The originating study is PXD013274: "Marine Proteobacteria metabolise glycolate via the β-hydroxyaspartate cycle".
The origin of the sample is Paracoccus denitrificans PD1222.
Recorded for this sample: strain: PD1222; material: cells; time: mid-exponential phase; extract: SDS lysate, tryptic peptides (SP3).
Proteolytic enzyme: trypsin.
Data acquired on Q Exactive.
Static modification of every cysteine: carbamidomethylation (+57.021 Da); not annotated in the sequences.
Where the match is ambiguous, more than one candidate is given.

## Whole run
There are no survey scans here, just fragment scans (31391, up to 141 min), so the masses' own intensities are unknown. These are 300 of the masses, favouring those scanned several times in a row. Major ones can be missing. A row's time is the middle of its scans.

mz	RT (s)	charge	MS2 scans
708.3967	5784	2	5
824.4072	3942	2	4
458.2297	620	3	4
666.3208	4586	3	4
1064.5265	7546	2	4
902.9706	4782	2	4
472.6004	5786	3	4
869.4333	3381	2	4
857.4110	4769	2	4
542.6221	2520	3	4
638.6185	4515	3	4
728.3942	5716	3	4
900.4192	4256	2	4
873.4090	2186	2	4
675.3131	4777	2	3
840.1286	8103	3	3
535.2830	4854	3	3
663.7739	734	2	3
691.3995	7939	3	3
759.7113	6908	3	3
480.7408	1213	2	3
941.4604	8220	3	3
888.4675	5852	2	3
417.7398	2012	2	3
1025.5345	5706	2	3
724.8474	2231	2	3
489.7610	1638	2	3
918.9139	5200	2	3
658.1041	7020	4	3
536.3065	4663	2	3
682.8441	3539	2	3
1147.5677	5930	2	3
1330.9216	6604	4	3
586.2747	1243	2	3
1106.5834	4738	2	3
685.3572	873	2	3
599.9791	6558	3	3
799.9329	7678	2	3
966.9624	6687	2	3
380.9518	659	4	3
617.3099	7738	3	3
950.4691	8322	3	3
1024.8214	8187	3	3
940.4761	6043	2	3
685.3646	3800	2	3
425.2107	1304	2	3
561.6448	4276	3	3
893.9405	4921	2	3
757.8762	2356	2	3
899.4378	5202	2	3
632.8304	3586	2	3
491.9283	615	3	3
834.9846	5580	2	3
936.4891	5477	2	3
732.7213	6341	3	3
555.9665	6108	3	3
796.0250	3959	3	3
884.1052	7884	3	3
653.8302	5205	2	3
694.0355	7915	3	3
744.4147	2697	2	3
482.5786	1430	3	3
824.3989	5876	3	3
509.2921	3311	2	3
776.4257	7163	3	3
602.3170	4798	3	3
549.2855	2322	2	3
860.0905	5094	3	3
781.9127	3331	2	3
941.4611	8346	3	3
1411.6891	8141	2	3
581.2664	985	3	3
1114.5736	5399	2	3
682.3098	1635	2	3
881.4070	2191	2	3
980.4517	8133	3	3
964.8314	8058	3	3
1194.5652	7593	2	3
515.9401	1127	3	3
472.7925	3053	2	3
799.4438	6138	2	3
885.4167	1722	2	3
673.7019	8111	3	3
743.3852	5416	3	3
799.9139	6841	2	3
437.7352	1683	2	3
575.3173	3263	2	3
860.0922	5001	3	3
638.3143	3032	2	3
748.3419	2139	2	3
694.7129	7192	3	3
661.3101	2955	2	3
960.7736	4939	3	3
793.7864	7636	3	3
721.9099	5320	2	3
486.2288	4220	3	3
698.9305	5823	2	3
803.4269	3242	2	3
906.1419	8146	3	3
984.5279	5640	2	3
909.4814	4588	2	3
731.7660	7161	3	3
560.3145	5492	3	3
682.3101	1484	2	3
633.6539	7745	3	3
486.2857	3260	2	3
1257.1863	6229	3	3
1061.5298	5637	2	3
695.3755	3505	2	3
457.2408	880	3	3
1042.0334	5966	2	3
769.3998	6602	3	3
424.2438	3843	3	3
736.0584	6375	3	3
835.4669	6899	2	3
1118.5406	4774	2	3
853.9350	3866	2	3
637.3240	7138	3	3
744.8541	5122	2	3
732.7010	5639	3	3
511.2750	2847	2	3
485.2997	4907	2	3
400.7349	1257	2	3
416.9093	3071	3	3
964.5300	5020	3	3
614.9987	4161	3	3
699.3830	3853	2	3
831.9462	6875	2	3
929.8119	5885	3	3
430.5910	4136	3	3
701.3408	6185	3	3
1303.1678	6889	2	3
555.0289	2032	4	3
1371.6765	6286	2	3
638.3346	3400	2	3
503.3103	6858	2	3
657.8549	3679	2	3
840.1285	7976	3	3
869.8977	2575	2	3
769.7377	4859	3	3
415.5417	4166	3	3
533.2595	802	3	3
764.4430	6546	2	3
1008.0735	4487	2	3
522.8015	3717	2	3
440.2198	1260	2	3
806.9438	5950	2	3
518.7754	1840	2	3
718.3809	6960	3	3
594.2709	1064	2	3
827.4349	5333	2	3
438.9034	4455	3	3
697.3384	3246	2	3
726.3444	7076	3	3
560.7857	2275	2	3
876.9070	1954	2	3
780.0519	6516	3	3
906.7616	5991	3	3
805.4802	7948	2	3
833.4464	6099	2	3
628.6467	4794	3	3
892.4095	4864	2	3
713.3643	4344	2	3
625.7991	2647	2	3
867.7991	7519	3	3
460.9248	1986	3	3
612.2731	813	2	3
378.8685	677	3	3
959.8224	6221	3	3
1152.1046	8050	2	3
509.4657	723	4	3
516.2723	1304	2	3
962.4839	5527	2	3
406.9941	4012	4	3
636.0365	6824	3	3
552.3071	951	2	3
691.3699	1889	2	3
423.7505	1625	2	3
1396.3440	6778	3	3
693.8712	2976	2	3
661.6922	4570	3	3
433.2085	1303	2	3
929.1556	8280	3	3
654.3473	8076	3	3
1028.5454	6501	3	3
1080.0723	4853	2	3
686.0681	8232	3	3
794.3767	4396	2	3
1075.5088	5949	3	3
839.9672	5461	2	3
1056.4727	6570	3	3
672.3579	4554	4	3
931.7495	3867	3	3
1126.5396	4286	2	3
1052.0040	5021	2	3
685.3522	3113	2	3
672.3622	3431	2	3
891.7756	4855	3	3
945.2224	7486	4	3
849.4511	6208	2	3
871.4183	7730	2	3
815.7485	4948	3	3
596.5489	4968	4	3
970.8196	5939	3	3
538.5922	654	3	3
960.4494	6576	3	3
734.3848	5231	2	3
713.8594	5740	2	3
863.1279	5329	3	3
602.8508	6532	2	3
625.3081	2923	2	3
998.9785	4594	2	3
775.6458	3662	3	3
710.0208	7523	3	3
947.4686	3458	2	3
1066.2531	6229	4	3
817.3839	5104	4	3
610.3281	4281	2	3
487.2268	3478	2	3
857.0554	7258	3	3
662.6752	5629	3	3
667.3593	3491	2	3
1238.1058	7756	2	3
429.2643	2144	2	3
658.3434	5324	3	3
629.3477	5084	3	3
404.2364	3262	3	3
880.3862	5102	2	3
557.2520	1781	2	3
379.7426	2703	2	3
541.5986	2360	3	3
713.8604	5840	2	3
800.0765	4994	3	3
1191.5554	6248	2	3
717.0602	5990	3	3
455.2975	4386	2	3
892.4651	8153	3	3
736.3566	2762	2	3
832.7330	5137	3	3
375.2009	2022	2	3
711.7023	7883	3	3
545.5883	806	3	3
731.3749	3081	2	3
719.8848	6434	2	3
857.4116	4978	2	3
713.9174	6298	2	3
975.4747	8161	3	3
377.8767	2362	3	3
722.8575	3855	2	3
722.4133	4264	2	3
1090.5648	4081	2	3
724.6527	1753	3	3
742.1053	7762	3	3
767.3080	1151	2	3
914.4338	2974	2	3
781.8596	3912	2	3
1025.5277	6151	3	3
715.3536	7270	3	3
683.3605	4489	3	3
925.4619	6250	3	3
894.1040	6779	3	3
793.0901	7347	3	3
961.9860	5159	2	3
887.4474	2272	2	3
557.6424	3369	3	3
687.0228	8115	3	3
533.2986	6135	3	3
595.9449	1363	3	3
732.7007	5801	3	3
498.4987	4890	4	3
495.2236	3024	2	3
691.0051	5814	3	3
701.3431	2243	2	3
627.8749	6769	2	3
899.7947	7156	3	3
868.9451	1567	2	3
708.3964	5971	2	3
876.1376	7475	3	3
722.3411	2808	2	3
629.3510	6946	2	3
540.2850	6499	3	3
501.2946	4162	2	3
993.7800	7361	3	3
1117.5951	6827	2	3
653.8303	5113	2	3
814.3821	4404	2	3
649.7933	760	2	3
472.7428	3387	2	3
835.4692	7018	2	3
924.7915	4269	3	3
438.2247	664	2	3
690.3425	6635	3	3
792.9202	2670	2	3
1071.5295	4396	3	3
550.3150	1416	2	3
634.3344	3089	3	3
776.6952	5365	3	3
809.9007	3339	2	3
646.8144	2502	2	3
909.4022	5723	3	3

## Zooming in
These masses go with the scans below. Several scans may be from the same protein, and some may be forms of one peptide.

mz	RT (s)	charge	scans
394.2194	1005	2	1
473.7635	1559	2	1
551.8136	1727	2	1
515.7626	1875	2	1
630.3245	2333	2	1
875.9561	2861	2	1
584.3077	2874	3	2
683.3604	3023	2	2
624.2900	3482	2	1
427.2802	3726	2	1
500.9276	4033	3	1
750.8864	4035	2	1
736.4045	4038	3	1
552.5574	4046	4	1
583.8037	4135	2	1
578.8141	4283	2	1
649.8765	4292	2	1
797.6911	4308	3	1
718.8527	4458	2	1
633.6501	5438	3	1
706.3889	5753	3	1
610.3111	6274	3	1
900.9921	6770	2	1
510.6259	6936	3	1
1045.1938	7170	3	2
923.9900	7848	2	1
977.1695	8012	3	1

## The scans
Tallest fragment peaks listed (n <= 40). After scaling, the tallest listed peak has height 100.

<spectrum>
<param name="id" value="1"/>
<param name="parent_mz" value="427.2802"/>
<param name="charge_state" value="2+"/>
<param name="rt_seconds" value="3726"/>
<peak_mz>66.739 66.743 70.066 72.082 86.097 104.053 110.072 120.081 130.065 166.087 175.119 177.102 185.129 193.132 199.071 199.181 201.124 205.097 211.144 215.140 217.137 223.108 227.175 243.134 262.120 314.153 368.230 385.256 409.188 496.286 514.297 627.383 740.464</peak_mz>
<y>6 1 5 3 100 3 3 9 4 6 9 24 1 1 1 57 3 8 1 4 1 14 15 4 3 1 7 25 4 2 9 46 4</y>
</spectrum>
Hits:
#1 LIIEPLR [95%]
From: SpoVT/AbrB domain protein (Pden_0482, A1AZA0)
Ion assignments: 86.097 -> immonium L/I, 199.181 -> a2, 627.383 -> y5, 385.256 -> y3, 227.175 -> b2, 514.297 -> y4, 175.119 -> y1, 368.230 -> y3-NH3, 70.066 -> immonium P, 243.134 -> internal IE, 740.464 -> y6, 215.140 -> internal IE-CO, 496.286 -> y4-H2O, 211.144 -> internal PL

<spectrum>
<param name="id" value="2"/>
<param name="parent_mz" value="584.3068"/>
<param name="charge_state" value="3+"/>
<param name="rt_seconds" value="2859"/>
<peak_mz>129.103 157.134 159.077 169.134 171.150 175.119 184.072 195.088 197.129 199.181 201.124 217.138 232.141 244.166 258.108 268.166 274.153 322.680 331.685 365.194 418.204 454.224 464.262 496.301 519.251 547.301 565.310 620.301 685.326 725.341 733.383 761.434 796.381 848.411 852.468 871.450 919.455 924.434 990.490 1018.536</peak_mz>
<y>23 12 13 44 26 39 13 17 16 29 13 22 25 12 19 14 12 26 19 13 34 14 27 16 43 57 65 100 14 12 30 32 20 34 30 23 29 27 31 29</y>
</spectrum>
Hits:
#1 HGVAVTPVAADITTGEGR [99%]
From: Short-chain dehydrogenase/reductase SDR (Pden_2349, A1B4J5)
Ion assignments: 620.301 -> y6, 565.310 -> b6, 547.301 -> b6-H2O, 169.134 -> internal PV-CO, 519.251 -> y5, 175.119 -> y1, 848.411 -> y8, 418.204 -> y4, 761.434 -> b8, 990.490 -> y10, 733.383 -> y7, 1018.536 -> b11, 919.455 -> y9, 464.262 -> b5, 322.680 -> b7-H2O²⁺, 232.141 -> y2, 258.108 -> internal AAD, 331.685 -> b7²⁺, 195.088 -> b2, 197.129 -> internal PV, 268.166 -> internal PVA, 201.124 -> internal VT, 365.194 -> b4, 159.077 -> internal TG, 274.153 -> b6-H2O²⁺

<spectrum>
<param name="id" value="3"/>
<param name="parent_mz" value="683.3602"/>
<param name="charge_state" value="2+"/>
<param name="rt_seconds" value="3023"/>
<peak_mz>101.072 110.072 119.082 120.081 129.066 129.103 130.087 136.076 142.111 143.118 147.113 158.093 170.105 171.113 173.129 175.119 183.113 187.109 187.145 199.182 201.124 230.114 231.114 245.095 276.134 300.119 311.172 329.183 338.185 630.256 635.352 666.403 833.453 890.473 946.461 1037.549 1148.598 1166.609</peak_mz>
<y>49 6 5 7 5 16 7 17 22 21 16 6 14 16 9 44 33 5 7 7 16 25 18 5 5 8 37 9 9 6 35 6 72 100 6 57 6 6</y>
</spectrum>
Hits:
#1 VTQFGPTPTVYR [99%]
From: Carbohydrate ABC transporter ATP-binding protein, CUT1 family (Pden_4392, A1BAB2)
Ion assignments: 890.473 -> y8, 833.453 -> y7, 1037.549 -> y9, 101.072 -> immonium Q, 175.119 -> y1, 311.172 -> b3-H2O, 635.352 -> y5, 183.113 -> b2-H2O, 230.114 -> internal TQ, 136.076 -> immonium Y, 201.124 -> b2, 173.129 -> a2, 329.183 -> b3, 338.185 -> y2, 120.081 -> immonium F, 158.093 -> y1-NH3, 276.134 -> internal QF

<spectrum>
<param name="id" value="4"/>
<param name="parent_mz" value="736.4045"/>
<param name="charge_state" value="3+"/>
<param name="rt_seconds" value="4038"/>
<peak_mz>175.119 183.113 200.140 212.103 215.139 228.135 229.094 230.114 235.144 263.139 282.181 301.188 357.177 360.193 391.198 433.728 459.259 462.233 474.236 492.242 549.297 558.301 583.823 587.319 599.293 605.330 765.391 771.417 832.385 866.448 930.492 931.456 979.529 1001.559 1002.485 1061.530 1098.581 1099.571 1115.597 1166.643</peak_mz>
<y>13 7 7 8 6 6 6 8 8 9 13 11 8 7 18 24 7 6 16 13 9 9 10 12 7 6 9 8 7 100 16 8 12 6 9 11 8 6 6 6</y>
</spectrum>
Hits:
#1 QVAPHGVVVNNLLPGIHATDR [90%]
From: Short-chain dehydrogenase/reductase SDR (Pden_2349, A1B4J5)
Ion assignments: 866.448 -> y8, 433.728 -> y8²⁺, 391.198 -> y3, 175.119 -> y1, 979.529 -> y9, 558.301 -> b11²⁺, 549.297 -> b11-H2O²⁺, 1098.581 -> b11-NH3, 771.417 -> b8-NH3, 200.140 -> a2, 599.293 -> y5, 1115.597 -> b11, 462.233 -> y4, 229.094 -> internal NN, 1001.559 -> b10, 228.135 -> b2

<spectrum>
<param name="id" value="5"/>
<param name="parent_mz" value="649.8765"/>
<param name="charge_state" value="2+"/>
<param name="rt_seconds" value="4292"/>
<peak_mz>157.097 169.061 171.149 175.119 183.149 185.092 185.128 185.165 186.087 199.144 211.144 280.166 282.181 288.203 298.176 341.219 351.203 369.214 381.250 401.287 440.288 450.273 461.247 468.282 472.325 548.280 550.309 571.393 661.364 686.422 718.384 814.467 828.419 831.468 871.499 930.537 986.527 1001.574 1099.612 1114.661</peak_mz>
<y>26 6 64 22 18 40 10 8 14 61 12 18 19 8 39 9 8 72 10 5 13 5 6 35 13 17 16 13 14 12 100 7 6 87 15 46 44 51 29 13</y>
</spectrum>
Hits:
#1 SPIAVLGLSNTAR [99%]
From: Short-chain dehydrogenase/reductase SDR (Pden_2349, A1B4J5)
Ion assignments: 718.384 -> y7, 831.468 -> y8, 369.214 -> b4, 1001.574 -> y10, 930.537 -> y9, 185.092 -> b2, 298.176 -> b3, 468.282 -> b5, 157.097 -> a2, 175.119 -> y1, 282.181 -> internal PIA, 183.149 -> internal PI-CO, 280.166 -> b3-H2O, 548.280 -> y5, 661.364 -> y6, 440.288 -> a5, 1114.661 -> y11, 211.144 -> internal PI, 381.250 -> internal PIAV, 185.128 -> internal IA, 341.219 -> a4, 351.203 -> b4-H2O, 461.247 -> y4, 450.273 -> b5-H2O

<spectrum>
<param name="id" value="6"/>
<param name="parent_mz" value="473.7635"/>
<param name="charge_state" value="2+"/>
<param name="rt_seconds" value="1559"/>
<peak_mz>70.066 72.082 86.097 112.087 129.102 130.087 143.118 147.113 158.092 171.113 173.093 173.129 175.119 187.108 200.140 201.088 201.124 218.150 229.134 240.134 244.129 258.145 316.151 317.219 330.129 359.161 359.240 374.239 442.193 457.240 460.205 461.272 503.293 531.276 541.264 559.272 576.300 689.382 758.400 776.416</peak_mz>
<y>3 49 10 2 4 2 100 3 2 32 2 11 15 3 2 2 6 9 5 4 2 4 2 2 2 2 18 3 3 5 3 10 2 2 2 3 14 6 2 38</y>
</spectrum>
Hits:
#1 AVSLDSGVAK [99%]
From: Short-chain dehydrogenase/reductase SDR (Pden_2349, A1B4J5)
Ion assignments: 143.118 -> a2, 72.082 -> immonium V, 776.416 -> y8, 171.113 -> b2, 576.300 -> y6, 86.097 -> immonium L/I, 461.272 -> y5, 218.150 -> y2, 201.124 -> y2-NH3, 689.382 -> y7, 258.145 -> b3, 129.102 -> y1-H2O, 240.134 -> b3-H2O, 147.113 -> y1, 559.272 -> y6-NH3, 374.239 -> y4, 187.108 -> internal VS, 316.151 -> internal SLD, 758.400 -> y8-H2O, 130.087 -> y1-NH3, 200.140 -> y2-H2O, 317.219 -> y3, 244.129 -> internal SGV

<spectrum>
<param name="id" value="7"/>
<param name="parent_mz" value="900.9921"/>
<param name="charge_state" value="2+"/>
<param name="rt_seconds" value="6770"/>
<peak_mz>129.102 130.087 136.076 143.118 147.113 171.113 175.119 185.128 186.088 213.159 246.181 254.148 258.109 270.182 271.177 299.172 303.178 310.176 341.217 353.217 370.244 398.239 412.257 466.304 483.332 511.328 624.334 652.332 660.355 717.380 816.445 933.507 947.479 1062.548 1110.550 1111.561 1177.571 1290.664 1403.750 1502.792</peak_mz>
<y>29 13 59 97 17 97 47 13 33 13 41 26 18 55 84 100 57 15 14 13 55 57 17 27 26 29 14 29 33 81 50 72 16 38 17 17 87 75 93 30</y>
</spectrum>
Hits:
#1 GAGLVLLDEPLANLDYK [99%]
From: Carbohydrate ABC transporter ATP-binding protein, CUT1 family (Pden_4392, A1BAB2)
Ion assignments: 299.172 -> b4, 171.113 -> internal GL, 143.118 -> internal GL-CO, 1403.750 -> y12, 1177.571 -> y10, 271.177 -> a4, 1290.664 -> y11, 933.507 -> y8, 136.076 -> immonium Y, 398.239 -> b5, 270.182 -> internal GLV, 370.244 -> a5, 1062.548 -> y9, 186.088 -> b3, 511.328 -> b6, 652.332 -> y5, 129.102 -> y1-H2O, 483.332 -> a6, 147.113 -> y1, 412.257 -> internal LANL, 310.176 -> y2, 341.217 -> internal AGLV, 624.334 -> internal PLANLD, 185.128 -> internal LA, 130.087 -> y1-NH3, 213.159 -> internal LV

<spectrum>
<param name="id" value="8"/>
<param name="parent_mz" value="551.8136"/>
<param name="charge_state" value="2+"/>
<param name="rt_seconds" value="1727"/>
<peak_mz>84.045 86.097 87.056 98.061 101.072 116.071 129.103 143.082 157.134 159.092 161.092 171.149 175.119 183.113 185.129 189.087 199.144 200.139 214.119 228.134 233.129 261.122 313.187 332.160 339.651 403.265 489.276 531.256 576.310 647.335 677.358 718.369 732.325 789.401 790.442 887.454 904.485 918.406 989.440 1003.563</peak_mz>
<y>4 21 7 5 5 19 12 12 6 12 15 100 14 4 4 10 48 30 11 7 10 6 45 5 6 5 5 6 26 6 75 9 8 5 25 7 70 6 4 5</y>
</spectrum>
Hits:
#1 VVNITSQSVR [99%]
From: Short-chain dehydrogenase/reductase SDR (Pden_2349, A1B4J5)
Ion assignments: 171.149 -> a2, 677.358 -> y6, 904.485 -> y8, 199.144 -> b2, 313.187 -> b3, 200.139 -> internal NI-CO, 576.310 -> y5, 790.442 -> y7, 86.097 -> immonium L/I, 161.092 -> internal TS-CO, 175.119 -> y1, 214.119 -> internal VN, 189.087 -> internal TS, 228.134 -> internal NI, 887.454 -> y8-NH3, 87.056 -> immonium N, 101.072 -> immonium Q, 1003.563 -> y9, 489.276 -> y4, 84.045 -> immonium Q-NH3

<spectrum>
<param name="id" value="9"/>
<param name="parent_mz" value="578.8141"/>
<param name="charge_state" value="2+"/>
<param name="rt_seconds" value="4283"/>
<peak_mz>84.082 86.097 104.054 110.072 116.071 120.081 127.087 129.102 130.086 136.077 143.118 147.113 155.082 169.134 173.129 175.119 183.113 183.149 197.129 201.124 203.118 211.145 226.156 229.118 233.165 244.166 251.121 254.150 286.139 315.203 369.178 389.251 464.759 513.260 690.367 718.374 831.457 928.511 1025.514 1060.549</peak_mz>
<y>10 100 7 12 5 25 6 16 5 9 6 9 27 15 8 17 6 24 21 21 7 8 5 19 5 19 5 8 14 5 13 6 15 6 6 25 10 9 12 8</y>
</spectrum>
Hits:
#1 IDPLDVDTLR [99%]
From: Mur ligase (Pden_2410, A1B4Q4)
Ion assignments: 86.097 -> immonium L/I, 718.374 -> y6, 183.149 -> internal PL-CO, 201.124 -> a2, 229.118 -> b2, 175.119 -> y1, 464.759 -> y8²⁺, 831.457 -> y7, 928.511 -> y8, 211.145 -> internal PL, 389.251 -> y3

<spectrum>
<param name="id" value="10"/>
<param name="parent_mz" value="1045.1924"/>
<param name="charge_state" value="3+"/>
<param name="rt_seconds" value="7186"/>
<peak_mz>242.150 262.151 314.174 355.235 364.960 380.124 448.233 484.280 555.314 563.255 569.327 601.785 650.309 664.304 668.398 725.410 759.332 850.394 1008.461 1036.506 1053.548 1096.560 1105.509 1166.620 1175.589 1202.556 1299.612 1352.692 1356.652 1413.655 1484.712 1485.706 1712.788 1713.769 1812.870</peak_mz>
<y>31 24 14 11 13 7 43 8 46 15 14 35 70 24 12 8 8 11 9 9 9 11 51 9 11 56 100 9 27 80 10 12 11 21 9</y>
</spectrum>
Hits:
#1 AAVLEALGGQADILVNNAGGPPPGTWTDWSR [99%]
From: Short-chain dehydrogenase/reductase SDR (Pden_2349, A1B4J5)
Ion assignments: 1299.612 -> y11, 1413.655 -> y13, 650.309 -> y11²⁺, 1202.556 -> y10, 1105.509 -> y9, 555.314 -> b6, 448.233 -> y3, 601.785 -> y10²⁺, 242.150 -> b3, 1356.652 -> y12, 262.151 -> y2, 664.304 -> y5, 563.255 -> y4, 314.174 -> internal LEA, 668.398 -> b7, 1485.706 -> y14 isotope, 1096.560 -> b12, 355.235 -> b4, 850.394 -> y6, 1712.788 -> y16, 1484.712 -> y14, 1008.461 -> y8, 484.280 -> b5, 725.410 -> b8

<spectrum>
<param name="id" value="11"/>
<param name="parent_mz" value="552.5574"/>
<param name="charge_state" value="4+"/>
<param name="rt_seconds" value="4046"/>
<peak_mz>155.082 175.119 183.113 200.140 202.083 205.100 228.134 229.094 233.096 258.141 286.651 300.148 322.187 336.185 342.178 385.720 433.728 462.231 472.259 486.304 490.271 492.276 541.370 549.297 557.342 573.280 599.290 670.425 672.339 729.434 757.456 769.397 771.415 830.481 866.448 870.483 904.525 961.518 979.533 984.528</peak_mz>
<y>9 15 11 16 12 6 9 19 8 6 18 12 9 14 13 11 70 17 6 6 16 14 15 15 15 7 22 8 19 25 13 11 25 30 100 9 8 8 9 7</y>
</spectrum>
Same neutral mass as scan 4, at another charge and at about the same time. Shared peaks include scan 4's b2, y1, y4, y5, y8, y8²⁺ and y9.
Hits:
#1 QVAPHGVVVNNLLPGIHATDR [90%]
From: Short-chain dehydrogenase/reductase SDR (Pden_2349, A1B4J5)
Ion assignments: 866.448 -> y8, 433.728 -> y8²⁺, 771.415 -> b8-NH3, 599.290 -> y5, 229.094 -> internal NN, 286.651 -> b6-H2O²⁺, 462.231 -> y4, 490.271 -> y9²⁺, 200.140 -> a2, 549.297 -> b11-H2O²⁺, 175.119 -> y1, 336.185 -> b7-H2O²⁺, 492.276 -> b10-H2O²⁺, 342.178 -> internal NNL, 300.148 -> y5²⁺, 769.397 -> y7, 385.720 -> b8-H2O²⁺, 322.187 -> internal IHA, 228.134 -> b2, 155.082 -> internal PG, 870.483 -> b9-NH3, 979.533 -> y9, 961.518 -> y9-H2O, 573.280 -> b6-NH3, 984.528 -> b10-NH3, 258.141 -> b5-H2O²⁺
Likely also present: SNFSLATLPR, charge 2, m/z 553.30; its peaks: 202.083 -> b2, 486.304 -> y4, 557.342 -> y5, 670.425 -> y6, 757.456 -> y7, 904.525 -> y8

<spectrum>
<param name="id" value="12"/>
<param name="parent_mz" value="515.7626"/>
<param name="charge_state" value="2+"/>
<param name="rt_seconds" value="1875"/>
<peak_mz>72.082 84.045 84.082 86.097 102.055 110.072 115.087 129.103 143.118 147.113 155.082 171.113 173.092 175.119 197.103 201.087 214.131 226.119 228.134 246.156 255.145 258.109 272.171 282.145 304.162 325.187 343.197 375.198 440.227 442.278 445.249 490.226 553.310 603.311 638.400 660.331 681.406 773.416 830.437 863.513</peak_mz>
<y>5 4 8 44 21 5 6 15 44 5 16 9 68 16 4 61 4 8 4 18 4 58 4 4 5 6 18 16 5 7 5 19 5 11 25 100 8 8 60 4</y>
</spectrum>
Hits:
#1 AEGIGLDEAR [99%]
From: Short-chain dehydrogenase/reductase SDR (Pden_2349, A1B4J5)
Ion assignments: 660.331 -> y6, 173.092 -> a2, 201.087 -> b2, 830.437 -> y8, 258.109 -> b3, 86.097 -> immonium L/I, 143.118 -> internal GI-CO, 102.055 -> immonium E, 490.226 -> y4, 246.156 -> y2, 175.119 -> y1, 375.198 -> y3, 603.311 -> y5, 171.113 -> internal GI, 773.416 -> y7, 84.045 -> immonium E-H2O, 228.134 -> internal GIG
Likely also present: GRPELKPQPVAVPR, charge 3, m/z 515.31; its peaks: 214.131 -> b2, 272.171 -> y2, 440.227 -> b4, 442.278 -> y4, 553.310 -> b5, 638.400 -> y6, 681.406 -> b6, 863.513 -> y8

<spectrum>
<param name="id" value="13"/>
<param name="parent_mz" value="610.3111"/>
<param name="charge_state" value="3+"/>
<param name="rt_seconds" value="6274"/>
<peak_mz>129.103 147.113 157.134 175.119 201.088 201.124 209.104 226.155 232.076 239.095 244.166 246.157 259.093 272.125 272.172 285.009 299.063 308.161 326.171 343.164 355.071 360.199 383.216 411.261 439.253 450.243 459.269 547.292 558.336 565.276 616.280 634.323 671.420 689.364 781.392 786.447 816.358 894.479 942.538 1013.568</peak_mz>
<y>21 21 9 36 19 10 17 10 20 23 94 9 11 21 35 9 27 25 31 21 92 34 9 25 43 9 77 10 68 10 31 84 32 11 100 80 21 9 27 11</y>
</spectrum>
Hits:
#1 ACAEALAEAGVDLVVNAR [99%]
From: Short-chain dehydrogenase/reductase SDR (Pden_2349, A1B4J5)
Ion assignments: 786.447 -> y7, 459.269 -> y4, 558.336 -> y5, 175.119 -> y1, 360.199 -> y3, 671.420 -> y6, 616.280 -> b6, 942.538 -> y9, 343.164 -> internal AGVD, 272.125 -> internal AEA, 816.358 -> b8, 232.076 -> b2, 1013.568 -> y10, 246.157 -> y2

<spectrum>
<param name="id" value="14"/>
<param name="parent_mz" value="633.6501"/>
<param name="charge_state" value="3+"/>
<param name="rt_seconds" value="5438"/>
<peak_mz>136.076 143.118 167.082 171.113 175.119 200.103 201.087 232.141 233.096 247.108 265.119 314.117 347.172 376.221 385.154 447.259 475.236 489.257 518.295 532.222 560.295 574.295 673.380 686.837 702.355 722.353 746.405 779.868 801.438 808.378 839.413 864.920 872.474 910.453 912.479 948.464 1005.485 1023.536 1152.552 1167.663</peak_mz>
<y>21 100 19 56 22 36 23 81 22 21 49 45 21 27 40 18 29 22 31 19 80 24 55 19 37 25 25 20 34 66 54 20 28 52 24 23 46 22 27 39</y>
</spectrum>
Hits:
#1 GIIGDASDFLAHQVGADGR [99%]
From: Mur ligase (Pden_2410, A1B4Q4)
Ion assignments: 143.118 -> a2, 232.141 -> y2, 808.378 -> y16²⁺, 171.113 -> b2, 839.413 -> y8, 910.453 -> y9, 702.355 -> y7, 722.353 -> y14²⁺, 574.295 -> y6, 175.119 -> y1, 1023.536 -> y10, 347.172 -> y3, 864.920 -> y17²⁺, 779.868 -> y15²⁺, 686.837 -> y13²⁺
Likely also present: EMAAFAQFGSDLDAATQK, charge 3, m/z 634.30; its peaks: 376.221 -> y3, 447.259 -> y4, 518.295 -> y5, 746.405 -> y7, 948.464 -> y9, 1005.485 -> y10, 1152.552 -> y11

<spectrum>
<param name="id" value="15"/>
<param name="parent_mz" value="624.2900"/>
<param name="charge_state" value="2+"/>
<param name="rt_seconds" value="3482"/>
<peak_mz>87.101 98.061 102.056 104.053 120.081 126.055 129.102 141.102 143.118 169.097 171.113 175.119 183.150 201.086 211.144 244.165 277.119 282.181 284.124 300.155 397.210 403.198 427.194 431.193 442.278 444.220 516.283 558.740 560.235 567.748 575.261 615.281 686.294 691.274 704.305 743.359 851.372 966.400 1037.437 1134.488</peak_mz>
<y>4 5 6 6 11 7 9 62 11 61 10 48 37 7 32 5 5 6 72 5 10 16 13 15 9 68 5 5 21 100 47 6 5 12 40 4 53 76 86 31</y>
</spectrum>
Hits:
#1 IPADFEMPGDR [99%]
From: SpoVT/AbrB domain protein (Pden_0482, A1AZA0)
Ion assignments: 567.748 -> y10²⁺, 1037.437 -> y9, 966.400 -> y8, 284.124 -> internal PAD, 444.220 -> y4, 141.102 -> internal PA-CO, 169.097 -> internal PA, 851.372 -> y7, 175.119 -> y1, 575.261 -> y5, 704.305 -> y6, 183.150 -> a2, 211.144 -> b2, 1134.488 -> y10, 560.235 -> internal PADFE, 431.193 -> internal PADF, 427.194 -> y4-NH3, 691.274 -> internal PADFEM, 120.081 -> immonium F, 397.210 -> b4, 615.281 -> parent-H2O²⁺, 102.056 -> immonium E, 282.181 -> b3, 104.053 -> immonium M, 558.740 -> y10-H2O²⁺, 277.119 -> internal FE, 686.294 -> y6-H2O

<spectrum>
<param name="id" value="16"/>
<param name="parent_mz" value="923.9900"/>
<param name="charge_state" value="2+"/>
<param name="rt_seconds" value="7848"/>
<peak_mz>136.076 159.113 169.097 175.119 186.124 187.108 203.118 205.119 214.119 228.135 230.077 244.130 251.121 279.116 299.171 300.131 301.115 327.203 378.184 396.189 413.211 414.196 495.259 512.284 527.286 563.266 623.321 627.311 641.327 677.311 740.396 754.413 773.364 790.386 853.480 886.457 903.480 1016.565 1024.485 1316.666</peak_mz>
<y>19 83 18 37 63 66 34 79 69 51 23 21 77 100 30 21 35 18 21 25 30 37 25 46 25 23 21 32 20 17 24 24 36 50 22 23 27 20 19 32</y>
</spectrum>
Hits:
#1 FMVGQNILLDGGALNVSV [99%]
From: Short-chain dehydrogenase/reductase SDR (Pden_2349, A1B4J5)
Ion assignments: 279.116 -> b2, 205.119 -> y2, 251.121 -> a2, 187.108 -> y2-H2O, 790.386 -> b7, 773.364 -> b7-NH3, 301.115 -> internal DGGA, 1316.666 -> b13, 299.171 -> internal ALN, 903.480 -> b8, 563.266 -> b5, 886.457 -> b8-NH3, 230.077 -> internal DGG, 300.131 -> internal GQN, 378.184 -> b3, 1016.565 -> b9, 327.203 -> internal LNV, 677.311 -> b6

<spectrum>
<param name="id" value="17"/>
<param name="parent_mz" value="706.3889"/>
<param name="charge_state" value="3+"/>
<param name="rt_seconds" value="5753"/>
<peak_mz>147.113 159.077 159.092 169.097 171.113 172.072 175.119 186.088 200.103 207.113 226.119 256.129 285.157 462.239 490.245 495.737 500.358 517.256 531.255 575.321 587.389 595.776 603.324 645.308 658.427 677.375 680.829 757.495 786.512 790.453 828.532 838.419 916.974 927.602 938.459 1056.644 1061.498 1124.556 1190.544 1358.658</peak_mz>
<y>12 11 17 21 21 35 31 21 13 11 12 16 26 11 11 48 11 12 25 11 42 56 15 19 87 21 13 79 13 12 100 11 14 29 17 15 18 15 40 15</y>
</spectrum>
Hits:
#1 PASPHLSGQDAEVAVASLLVR [90%]
Ion assignments: 828.532 -> y8, 658.427 -> y6, 757.495 -> y7, 595.776 -> b12²⁺, 495.737 -> b10²⁺, 587.389 -> y5, 1190.544 -> b12, 175.119 -> y1, 927.602 -> y9, 531.255 -> b11²⁺, 677.375 -> y13-NH3²⁺, 169.097 -> b2, 171.113 -> internal VA, 186.088 -> internal GQ, 645.308 -> b13²⁺, 1061.498 -> b11, 256.129 -> b3, 1056.644 -> y10, 603.324 -> b6, 680.829 -> b14²⁺, 500.358 -> y4, 490.245 -> b5, 159.077 -> internal AS

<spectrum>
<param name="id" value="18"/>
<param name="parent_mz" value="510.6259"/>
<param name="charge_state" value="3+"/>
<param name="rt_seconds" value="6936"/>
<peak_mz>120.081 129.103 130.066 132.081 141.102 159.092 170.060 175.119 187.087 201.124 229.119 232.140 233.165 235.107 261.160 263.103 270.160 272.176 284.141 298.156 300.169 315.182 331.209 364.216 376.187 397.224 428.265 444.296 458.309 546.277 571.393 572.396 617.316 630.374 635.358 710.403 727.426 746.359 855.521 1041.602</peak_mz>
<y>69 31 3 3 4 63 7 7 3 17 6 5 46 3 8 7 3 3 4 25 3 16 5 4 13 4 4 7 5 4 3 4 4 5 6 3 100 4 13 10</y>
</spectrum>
Hits:
#1 LFDIWKPWLVGR [99%]
From: Phosphatidylglycerophosphatase A (Pden_3666, A1B889)
Ion assignments: 727.426 -> y6, 120.081 -> immonium F, 159.092 -> immonium W, 233.165 -> a2, 201.124 -> internal DI-CO, 315.182 -> internal WK, 376.187 -> b3, 855.521 -> y7, 1041.602 -> y8, 261.160 -> b2, 175.119 -> y1, 263.103 -> internal FD, 444.296 -> y4, 229.119 -> internal DI, 635.358 -> y10²⁺, 232.140 -> y2, 630.374 -> y5, 331.209 -> y3, 284.141 -> internal PW, 397.224 -> internal PWL, 428.265 -> y7²⁺, 364.216 -> y6²⁺, 272.176 -> internal IW-CO, 300.169 -> internal IW, 235.107 -> internal FD-CO, 710.403 -> y6-NH3

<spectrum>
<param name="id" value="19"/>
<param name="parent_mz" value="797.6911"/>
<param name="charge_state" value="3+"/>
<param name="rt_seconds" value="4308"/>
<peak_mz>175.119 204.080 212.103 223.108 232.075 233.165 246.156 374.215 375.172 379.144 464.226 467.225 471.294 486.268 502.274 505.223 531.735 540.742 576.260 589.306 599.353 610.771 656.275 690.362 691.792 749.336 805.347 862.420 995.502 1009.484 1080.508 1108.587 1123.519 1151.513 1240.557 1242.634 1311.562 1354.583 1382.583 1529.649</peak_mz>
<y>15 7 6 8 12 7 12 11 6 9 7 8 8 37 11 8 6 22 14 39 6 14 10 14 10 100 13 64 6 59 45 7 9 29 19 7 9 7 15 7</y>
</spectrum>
Hits:
#1 SYGRPEDFGAACAFLCSQQAR [99%]
From: Short-chain dehydrogenase/reductase SDR (Pden_2349, A1B4J5)
Ion assignments: 749.336 -> y6, 862.420 -> y7, 1009.484 -> y8, 589.306 -> y5, 1151.513 -> b11, 540.742 -> b10²⁺, 1240.557 -> y10, 175.119 -> y1, 1382.583 -> b13, 576.260 -> b11²⁺, 805.347 -> b7, 246.156 -> y2, 232.075 -> internal AC, 374.215 -> y3, 502.274 -> y4, 656.275 -> b12²⁺, 691.792 -> b13²⁺, 379.144 -> internal CAF, 1123.519 -> a11, 505.223 -> b9²⁺, 223.108 -> a2, 1354.583 -> a13, 1529.649 -> b14, 464.226 -> b4, 204.080 -> internal AC-CO, 375.172 -> y6²⁺, 531.735 -> b10-H2O²⁺

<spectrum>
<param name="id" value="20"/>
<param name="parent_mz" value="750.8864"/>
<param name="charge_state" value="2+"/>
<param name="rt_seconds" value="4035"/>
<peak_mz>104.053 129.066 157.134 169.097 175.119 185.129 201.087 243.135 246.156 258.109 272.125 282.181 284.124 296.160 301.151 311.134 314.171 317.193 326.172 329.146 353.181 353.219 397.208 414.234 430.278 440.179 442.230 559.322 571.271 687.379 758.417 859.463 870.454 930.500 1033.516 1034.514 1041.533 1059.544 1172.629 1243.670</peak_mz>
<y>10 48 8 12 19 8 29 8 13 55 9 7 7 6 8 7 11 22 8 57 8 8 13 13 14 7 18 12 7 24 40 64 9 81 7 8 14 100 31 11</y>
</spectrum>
Hits:
#1 GAEALEATAQEIAAR [99%]
From: Short-chain dehydrogenase/reductase SDR (Pden_2349, A1B4J5)
Ion assignments: 1059.544 -> y10, 930.500 -> y9, 859.463 -> y8, 329.146 -> b4, 258.109 -> b3, 129.066 -> b2, 758.417 -> y7, 1172.629 -> y11, 201.087 -> internal AE, 687.379 -> y6, 317.193 -> y3, 175.119 -> y1, 442.230 -> b5, 430.278 -> y4, 1041.533 -> y10-H2O, 414.234 -> a5, 246.156 -> y2, 559.322 -> y5, 314.171 -> internal EAL, 1243.670 -> y12, 272.125 -> internal AEA, 157.134 -> internal AL-CO, 185.129 -> internal AL, 301.151 -> a4, 243.135 -> internal LE, 311.134 -> b4-H2O, 571.271 -> b6, 296.160 -> internal EAL-H2O

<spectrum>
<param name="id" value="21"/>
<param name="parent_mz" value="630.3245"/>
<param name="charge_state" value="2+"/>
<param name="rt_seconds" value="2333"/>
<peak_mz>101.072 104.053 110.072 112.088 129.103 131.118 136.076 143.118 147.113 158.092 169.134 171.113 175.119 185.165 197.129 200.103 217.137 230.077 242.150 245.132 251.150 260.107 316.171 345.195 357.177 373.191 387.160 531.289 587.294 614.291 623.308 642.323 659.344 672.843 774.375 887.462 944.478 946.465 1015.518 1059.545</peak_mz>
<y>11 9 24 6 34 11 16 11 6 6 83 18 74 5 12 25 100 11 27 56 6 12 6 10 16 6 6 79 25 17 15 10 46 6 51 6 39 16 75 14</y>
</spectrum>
Hits:
#1 LMAGLDQPTTGR [99%]
From: Carbohydrate ABC transporter ATP-binding protein, CUT1 family (Pden_4392, A1BAB2)
Ion assignments: 217.137 -> a2, 531.289 -> y5, 1015.518 -> y10, 175.119 -> y1, 245.132 -> b2, 774.375 -> y7, 659.344 -> y6, 944.478 -> y9, 242.150 -> internal AGL, 171.113 -> internal GL, 357.177 -> internal LDQ, 260.107 -> internal MAG, 143.118 -> internal GL-CO, 101.072 -> immonium Q, 642.323 -> y6-NH3, 345.195 -> a4, 104.053 -> immonium M, 373.191 -> b4, 158.092 -> y1-NH3, 887.462 -> y8, 316.171 -> b3, 112.088 -> immonium R-NH3

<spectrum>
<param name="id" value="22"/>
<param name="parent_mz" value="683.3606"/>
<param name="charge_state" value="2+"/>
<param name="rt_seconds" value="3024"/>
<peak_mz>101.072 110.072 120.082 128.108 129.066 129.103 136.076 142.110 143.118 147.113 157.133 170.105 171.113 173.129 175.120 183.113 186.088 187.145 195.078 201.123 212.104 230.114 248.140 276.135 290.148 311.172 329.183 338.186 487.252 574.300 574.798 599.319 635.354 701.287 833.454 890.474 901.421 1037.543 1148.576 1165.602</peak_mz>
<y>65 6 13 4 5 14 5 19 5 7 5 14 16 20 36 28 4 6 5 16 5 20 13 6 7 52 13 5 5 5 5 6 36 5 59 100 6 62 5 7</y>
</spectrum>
The same precursor as scan 3 and at about the same time. The peaks in common include scan 3's b2, b3, y1, y2, y5, y7, y8 and y9.
Hits:
#1 VTQFGPTPTVYR [99%]
From: Carbohydrate ABC transporter ATP-binding protein, CUT1 family (Pden_4392, A1BAB2)
Ion assignments: 890.474 -> y8, 101.072 -> immonium Q, 1037.543 -> y9, 833.454 -> y7, 311.172 -> b3-H2O, 635.354 -> y5, 175.120 -> y1, 183.113 -> b2-H2O, 230.114 -> internal TQ, 173.129 -> a2, 201.123 -> b2, 120.082 -> immonium F, 248.140 -> internal QF-CO, 329.183 -> b3, 1165.602 -> y10, 276.135 -> internal QF, 212.104 -> internal TQ-H2O, 574.798 -> y10-NH3²⁺, 338.186 -> y2, 136.076 -> immonium Y, 574.300 -> y10-H2O²⁺, 1148.576 -> y10-NH3

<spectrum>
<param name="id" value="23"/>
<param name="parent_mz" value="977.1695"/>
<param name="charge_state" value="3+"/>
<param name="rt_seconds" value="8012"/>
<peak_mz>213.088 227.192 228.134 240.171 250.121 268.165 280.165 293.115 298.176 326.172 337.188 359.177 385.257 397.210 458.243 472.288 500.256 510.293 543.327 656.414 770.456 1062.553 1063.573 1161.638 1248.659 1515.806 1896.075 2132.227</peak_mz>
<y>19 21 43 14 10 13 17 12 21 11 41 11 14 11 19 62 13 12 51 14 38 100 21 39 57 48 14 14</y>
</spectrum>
Hits:
#1 GVAMVYQQFINYPGLSVYENIASPLR [90%]
From: Carbohydrate ABC transporter ATP-binding protein, CUT1 family (Pden_4392, A1BAB2)
Ion assignments: 1062.553 -> y9, 472.288 -> y4, 1248.659 -> y11, 543.327 -> y5, 1515.806 -> y14, 228.134 -> b3, 1161.638 -> y10, 770.456 -> y7, 298.176 -> internal SPL, 458.243 -> b5, 280.165 -> internal SPL-H2O, 385.257 -> y3, 656.414 -> y6, 268.165 -> internal PGL, 293.115 -> internal YE, 359.177 -> b4

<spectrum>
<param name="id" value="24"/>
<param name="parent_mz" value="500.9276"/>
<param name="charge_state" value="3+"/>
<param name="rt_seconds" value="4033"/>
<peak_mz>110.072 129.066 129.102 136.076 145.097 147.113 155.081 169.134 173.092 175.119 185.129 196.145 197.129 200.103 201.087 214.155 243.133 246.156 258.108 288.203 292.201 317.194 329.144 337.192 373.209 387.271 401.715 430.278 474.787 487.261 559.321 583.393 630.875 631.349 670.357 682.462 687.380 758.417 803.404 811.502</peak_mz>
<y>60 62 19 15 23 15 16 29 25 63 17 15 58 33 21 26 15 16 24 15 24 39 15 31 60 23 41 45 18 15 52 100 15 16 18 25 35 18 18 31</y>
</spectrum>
The same neutral mass as scan 20, in a different charge state and at about the same time. Recurring here: that scan's b4, y1, y2, y3, y4, y5, y6 and y7.
Hits:
#1 GAEALEATAQEIAAR [99%]
From: Short-chain dehydrogenase/reductase SDR (Pden_2349, A1B4J5)
Ion assignments: 175.119 -> y1, 129.066 -> b2, 559.321 -> y5, 430.278 -> y4, 317.194 -> y3, 687.380 -> y6, 258.108 -> b3, 670.357 -> y6-NH3, 758.417 -> y7, 246.156 -> y2, 329.144 -> b4

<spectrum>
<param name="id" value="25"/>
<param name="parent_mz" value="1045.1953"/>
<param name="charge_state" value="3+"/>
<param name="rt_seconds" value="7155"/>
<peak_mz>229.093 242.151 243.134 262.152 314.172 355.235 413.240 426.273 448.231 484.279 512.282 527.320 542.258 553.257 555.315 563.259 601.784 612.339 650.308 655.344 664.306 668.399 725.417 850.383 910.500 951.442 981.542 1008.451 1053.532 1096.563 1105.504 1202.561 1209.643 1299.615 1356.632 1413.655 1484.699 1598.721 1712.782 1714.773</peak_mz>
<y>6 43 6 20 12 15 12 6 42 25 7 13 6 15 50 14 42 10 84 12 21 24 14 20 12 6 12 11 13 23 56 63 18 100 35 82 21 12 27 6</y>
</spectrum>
The same precursor as scan 10. The peaks in common include that scan's y10, y10²⁺, y11, y11²⁺, y12, y13, y14 and y16.
Hits:
#1 AAVLEALGGQADILVNNAGGPPPGTWTDWSR [99%]
From: Short-chain dehydrogenase/reductase SDR (Pden_2349, A1B4J5)
Ion assignments: 1299.615 -> y11, 650.308 -> y11²⁺, 1413.655 -> y13, 1202.561 -> y10, 1105.504 -> y9, 555.315 -> b6, 242.151 -> b3, 601.784 -> y10²⁺, 448.231 -> y3, 1356.632 -> y12, 1712.782 -> y16, 484.279 -> b5, 668.399 -> b7, 1096.563 -> b12, 1484.699 -> y14, 664.306 -> y5, 850.383 -> y6, 262.152 -> y2, 1209.643 -> b13, 355.235 -> b4, 553.257 -> y9²⁺, 563.259 -> y4, 725.417 -> b8, 527.320 -> a6, 413.240 -> internal AVLE, 981.542 -> b11, 1598.721 -> y15, 314.172 -> internal LEA, 910.500 -> b10, 1008.451 -> y8, 243.134 -> internal LE, 951.442 -> y7, 229.093 -> internal NN

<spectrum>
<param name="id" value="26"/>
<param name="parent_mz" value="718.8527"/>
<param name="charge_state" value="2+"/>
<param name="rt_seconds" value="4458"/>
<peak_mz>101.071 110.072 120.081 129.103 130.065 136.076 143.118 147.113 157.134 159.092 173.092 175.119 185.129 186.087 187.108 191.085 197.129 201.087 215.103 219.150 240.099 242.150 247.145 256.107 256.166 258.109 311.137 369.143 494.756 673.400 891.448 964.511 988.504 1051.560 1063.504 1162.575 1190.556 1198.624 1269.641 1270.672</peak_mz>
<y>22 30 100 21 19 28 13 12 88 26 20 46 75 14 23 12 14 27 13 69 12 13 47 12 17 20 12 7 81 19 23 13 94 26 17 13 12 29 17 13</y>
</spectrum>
Hits:
#1 VFSDPPMNFVGAR [90%]
From: Carbohydrate ABC transporter ATP-binding protein, CUT1 family (Pden_4392, A1BAB2)
Ion assignments: 120.081 -> immonium F, 988.504 -> y9, 494.756 -> y9²⁺, 219.150 -> a2, 247.145 -> b2, 175.119 -> y1, 891.448 -> y8, 1190.556 -> y11
Likely also present: ALAEQGAELAFSYQGEALKR, charge 3, m/z 718.04; its peaks: 185.129 -> b2, 256.166 -> b3, 673.400 -> y6, 1051.560 -> y9, 1198.624 -> y10

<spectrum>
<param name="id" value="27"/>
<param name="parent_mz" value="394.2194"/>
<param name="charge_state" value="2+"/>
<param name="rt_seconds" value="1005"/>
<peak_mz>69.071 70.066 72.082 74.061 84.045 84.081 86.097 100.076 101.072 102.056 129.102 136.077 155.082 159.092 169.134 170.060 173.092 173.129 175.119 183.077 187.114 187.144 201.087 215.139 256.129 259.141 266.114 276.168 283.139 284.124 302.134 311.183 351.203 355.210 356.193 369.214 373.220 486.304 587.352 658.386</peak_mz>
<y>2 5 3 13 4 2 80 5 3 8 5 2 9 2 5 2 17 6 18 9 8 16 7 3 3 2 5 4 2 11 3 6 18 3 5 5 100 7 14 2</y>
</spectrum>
Hits:
#1 EATIPTR [99%]
From: Short-chain dehydrogenase/reductase SDR (Pden_2349, A1B4J5)
Ion assignments: 373.220 -> y3, 86.097 -> immonium L/I, 175.119 -> y1, 173.092 -> a2, 187.144 -> internal TI-CO, 587.352 -> y5, 74.061 -> immonium T, 284.124 -> b3-H2O, 183.077 -> b2-H2O, 102.056 -> a1, 486.304 -> y4, 201.087 -> b2, 70.066 -> immonium P, 356.193 -> y3-NH3, 276.168 -> y2, 84.045 -> immonium E-H2O, 355.210 -> y3-H2O, 215.139 -> internal TI, 302.134 -> b3, 259.141 -> y2-NH3, 658.386 -> y6

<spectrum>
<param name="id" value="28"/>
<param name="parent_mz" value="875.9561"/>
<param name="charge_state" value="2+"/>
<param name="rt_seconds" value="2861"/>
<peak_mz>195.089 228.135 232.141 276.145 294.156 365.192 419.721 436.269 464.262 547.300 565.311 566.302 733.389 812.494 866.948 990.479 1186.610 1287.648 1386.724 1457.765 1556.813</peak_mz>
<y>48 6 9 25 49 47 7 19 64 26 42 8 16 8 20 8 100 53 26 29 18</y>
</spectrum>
The same neutral mass as scan 2, at another charge and at about the same time. Shared peaks include scan 2's b2, b4, b5, b6, y2, y7 and y10.
Hits:
#1 HGVAVTPVAADITTGEGR [99%]
From: Short-chain dehydrogenase/reductase SDR (Pden_2349, A1B4J5)
Ion assignments: 1186.610 -> y12, 464.262 -> b5, 1287.648 -> y13, 294.156 -> b3, 195.089 -> b2, 365.192 -> b4, 565.311 -> b6, 1457.765 -> y15, 1386.724 -> y14, 547.300 -> b6-H2O, 276.145 -> b3-H2O, 866.948 -> parent-H2O²⁺, 436.269 -> a5, 1556.813 -> y16, 733.389 -> y7, 232.141 -> y2, 990.479 -> y10, 566.302 -> b12²⁺, 228.135 -> internal GVA

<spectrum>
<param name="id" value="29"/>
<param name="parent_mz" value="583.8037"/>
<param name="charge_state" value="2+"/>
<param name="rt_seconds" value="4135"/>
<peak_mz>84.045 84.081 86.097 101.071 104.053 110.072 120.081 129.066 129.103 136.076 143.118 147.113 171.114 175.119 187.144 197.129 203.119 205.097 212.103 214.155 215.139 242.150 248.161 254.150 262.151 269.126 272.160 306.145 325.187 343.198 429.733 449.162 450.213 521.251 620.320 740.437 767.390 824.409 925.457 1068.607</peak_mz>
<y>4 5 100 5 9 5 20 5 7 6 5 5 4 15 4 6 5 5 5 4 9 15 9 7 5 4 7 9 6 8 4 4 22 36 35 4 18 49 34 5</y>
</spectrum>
Hits:
#1 AGLTGFVAGMSR [99%]
From: Short-chain dehydrogenase/reductase SDR (Pden_2349, A1B4J5)
Ion assignments: 86.097 -> immonium L/I, 824.409 -> y8, 521.251 -> y5, 620.320 -> y6, 925.457 -> y9, 450.213 -> y4, 120.081 -> immonium F, 767.390 -> y7, 242.150 -> b3, 175.119 -> y1, 215.139 -> internal LT, 104.053 -> immonium M, 306.145 -> internal TGF, 343.198 -> b4, 272.160 -> internal GLT, 254.150 -> internal GLT-H2O, 197.129 -> internal LT-H2O, 325.187 -> b4-H2O, 129.066 -> b2, 205.097 -> internal GF, 143.118 -> internal GL-CO, 262.151 -> y2, 101.071 -> a2, 214.155 -> a3, 171.114 -> internal GL, 187.144 -> internal LT-CO

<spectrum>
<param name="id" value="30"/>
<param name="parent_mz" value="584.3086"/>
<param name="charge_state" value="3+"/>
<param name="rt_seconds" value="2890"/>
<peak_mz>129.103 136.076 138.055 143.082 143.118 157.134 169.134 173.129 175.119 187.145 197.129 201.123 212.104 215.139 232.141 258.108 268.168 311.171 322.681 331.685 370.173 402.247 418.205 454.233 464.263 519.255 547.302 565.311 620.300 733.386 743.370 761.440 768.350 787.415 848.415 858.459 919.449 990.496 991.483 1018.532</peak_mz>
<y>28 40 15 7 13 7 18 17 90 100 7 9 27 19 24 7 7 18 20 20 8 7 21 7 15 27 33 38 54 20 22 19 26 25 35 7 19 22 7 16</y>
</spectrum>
Same precursor as scan 2. Shared peaks include that scan's y2, y4, y5, y6, y7, y8, y9 and y10.
Hits:
#1 HGVAVTPVAADITTGEGR [99%]
From: Short-chain dehydrogenase/reductase SDR (Pden_2349, A1B4J5)
Ion assignments: 187.145 -> internal IT-CO, 175.119 -> y1, 620.300 -> y6, 565.311 -> b6, 848.415 -> y8, 547.302 -> b6-H2O, 519.255 -> y5, 232.141 -> y2, 990.496 -> y10, 418.205 -> y4, 331.685 -> b7²⁺, 733.386 -> y7, 322.681 -> b7-H2O²⁺, 919.449 -> y9, 215.139 -> internal IT, 761.440 -> b8, 169.134 -> internal PV-CO, 173.129 -> internal VT-CO, 1018.532 -> b11, 464.263 -> b5, 201.123 -> internal VT, 197.129 -> internal PV, 268.168 -> internal PVA, 143.082 -> internal AA, 454.233 -> internal PVAAD, 258.108 -> internal AAD

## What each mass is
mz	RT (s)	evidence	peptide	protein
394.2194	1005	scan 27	EATIPTR	Short-chain dehydrogenase/reductase SDR (A1B4J5)
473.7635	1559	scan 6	AVSLDSGVAK	Short-chain dehydrogenase/reductase SDR (A1B4J5)
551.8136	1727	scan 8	VVNITSQSVR	Short-chain dehydrogenase/reductase SDR (A1B4J5)
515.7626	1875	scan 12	AEGIGLDEAR	Short-chain dehydrogenase/reductase SDR (A1B4J5)
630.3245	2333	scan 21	LMAGLDQPTTGR	Carbohydrate ABC transporter ATP-binding protein, CUT1 family (A1BAB2)
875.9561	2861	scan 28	HGVAVTPVAADITTGEGR	Short-chain dehydrogenase/reductase SDR (A1B4J5)
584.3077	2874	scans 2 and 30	HGVAVTPVAADITTGEGR	Short-chain dehydrogenase/reductase SDR (A1B4J5)
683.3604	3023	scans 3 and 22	VTQFGPTPTVYR	Carbohydrate ABC transporter ATP-binding protein, CUT1 family (A1BAB2)
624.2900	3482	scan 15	IPADFEMPGDR	SpoVT/AbrB domain protein (A1AZA0)
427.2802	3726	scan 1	LIIEPLR	SpoVT/AbrB domain protein (A1AZA0)
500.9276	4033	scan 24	GAEALEATAQEIAAR	Short-chain dehydrogenase/reductase SDR (A1B4J5)
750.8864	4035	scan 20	GAEALEATAQEIAAR	Short-chain dehydrogenase/reductase SDR (A1B4J5)
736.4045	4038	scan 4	QVAPHGVVVNNLLPGIHATDR	Short-chain dehydrogenase/reductase SDR (A1B4J5)
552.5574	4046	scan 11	QVAPHGVVVNNLLPGIHATDR	Short-chain dehydrogenase/reductase SDR (A1B4J5)
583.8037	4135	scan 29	AGLTGFVAGMSR	Short-chain dehydrogenase/reductase SDR (A1B4J5)
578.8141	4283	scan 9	IDPLDVDTLR	Mur ligase (A1B4Q4)
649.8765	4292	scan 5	SPIAVLGLSNTAR	Short-chain dehydrogenase/reductase SDR (A1B4J5)
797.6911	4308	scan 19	SYGRPEDFGAACAFLCSQQAR	Short-chain dehydrogenase/reductase SDR (A1B4J5)
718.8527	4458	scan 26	VFSDPPMNFVGAR	Carbohydrate ABC transporter ATP-binding protein, CUT1 family (A1BAB2)
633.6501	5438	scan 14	GIIGDASDFLAHQVGADGR	Mur ligase (A1B4Q4)
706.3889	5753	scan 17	PASPHLSGQDAEVAVASLLVR	-
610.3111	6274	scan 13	ACAEALAEAGVDLVVNAR	Short-chain dehydrogenase/reductase SDR (A1B4J5)
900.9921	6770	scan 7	GAGLVLLDEPLANLDYK	Carbohydrate ABC transporter ATP-binding protein, CUT1 family (A1BAB2)
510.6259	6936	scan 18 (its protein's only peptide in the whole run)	LFDIWKPWLVGR	Phosphatidylglycerophosphatase A (A1B889) (rests on one peptide)
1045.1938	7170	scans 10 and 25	AAVLEALGGQADILVNNAGGPPPGTWTDWSR	Short-chain dehydrogenase/reductase SDR (A1B4J5)
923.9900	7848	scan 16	FMVGQNILLDGGALNVSV	Short-chain dehydrogenase/reductase SDR (A1B4J5)
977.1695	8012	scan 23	GVAMVYQQFINYPGLSVYENIASPLR	Carbohydrate ABC transporter ATP-binding protein, CUT1 family (A1BAB2)

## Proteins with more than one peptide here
- Scans 1 and 15: 2 peptides of SpoVT/AbrB domain protein (Pden_0482, A1AZA0). These scans cover residues 26-36 and 46-52 of its 87 residues.
- Scans 2, 4, 5, 6, 8, 10, 11, 12, 13, 16, 19, 20, 24, 25, 27, 28, 29 and 30: 13 peptides of Short-chain dehydrogenase/reductase SDR (Pden_2349, A1B4J5). These scans cover residues 22-103, 136-211 and 215-260 of its 260 residues.
- Scans 3, 7, 21, 22, 23 and 26: 5 peptides of Carbohydrate ABC transporter ATP-binding protein, CUT1 family (Pden_4392, A1BAB2). These scans cover residues 46-57, 74-99, 149-165, 210-221 and 231-243 of its 359 residues.
- Scans 9 and 14: 2 peptides of Mur ligase (Pden_2410, A1B4Q4). These scans cover residues 216-244 of its 574 residues.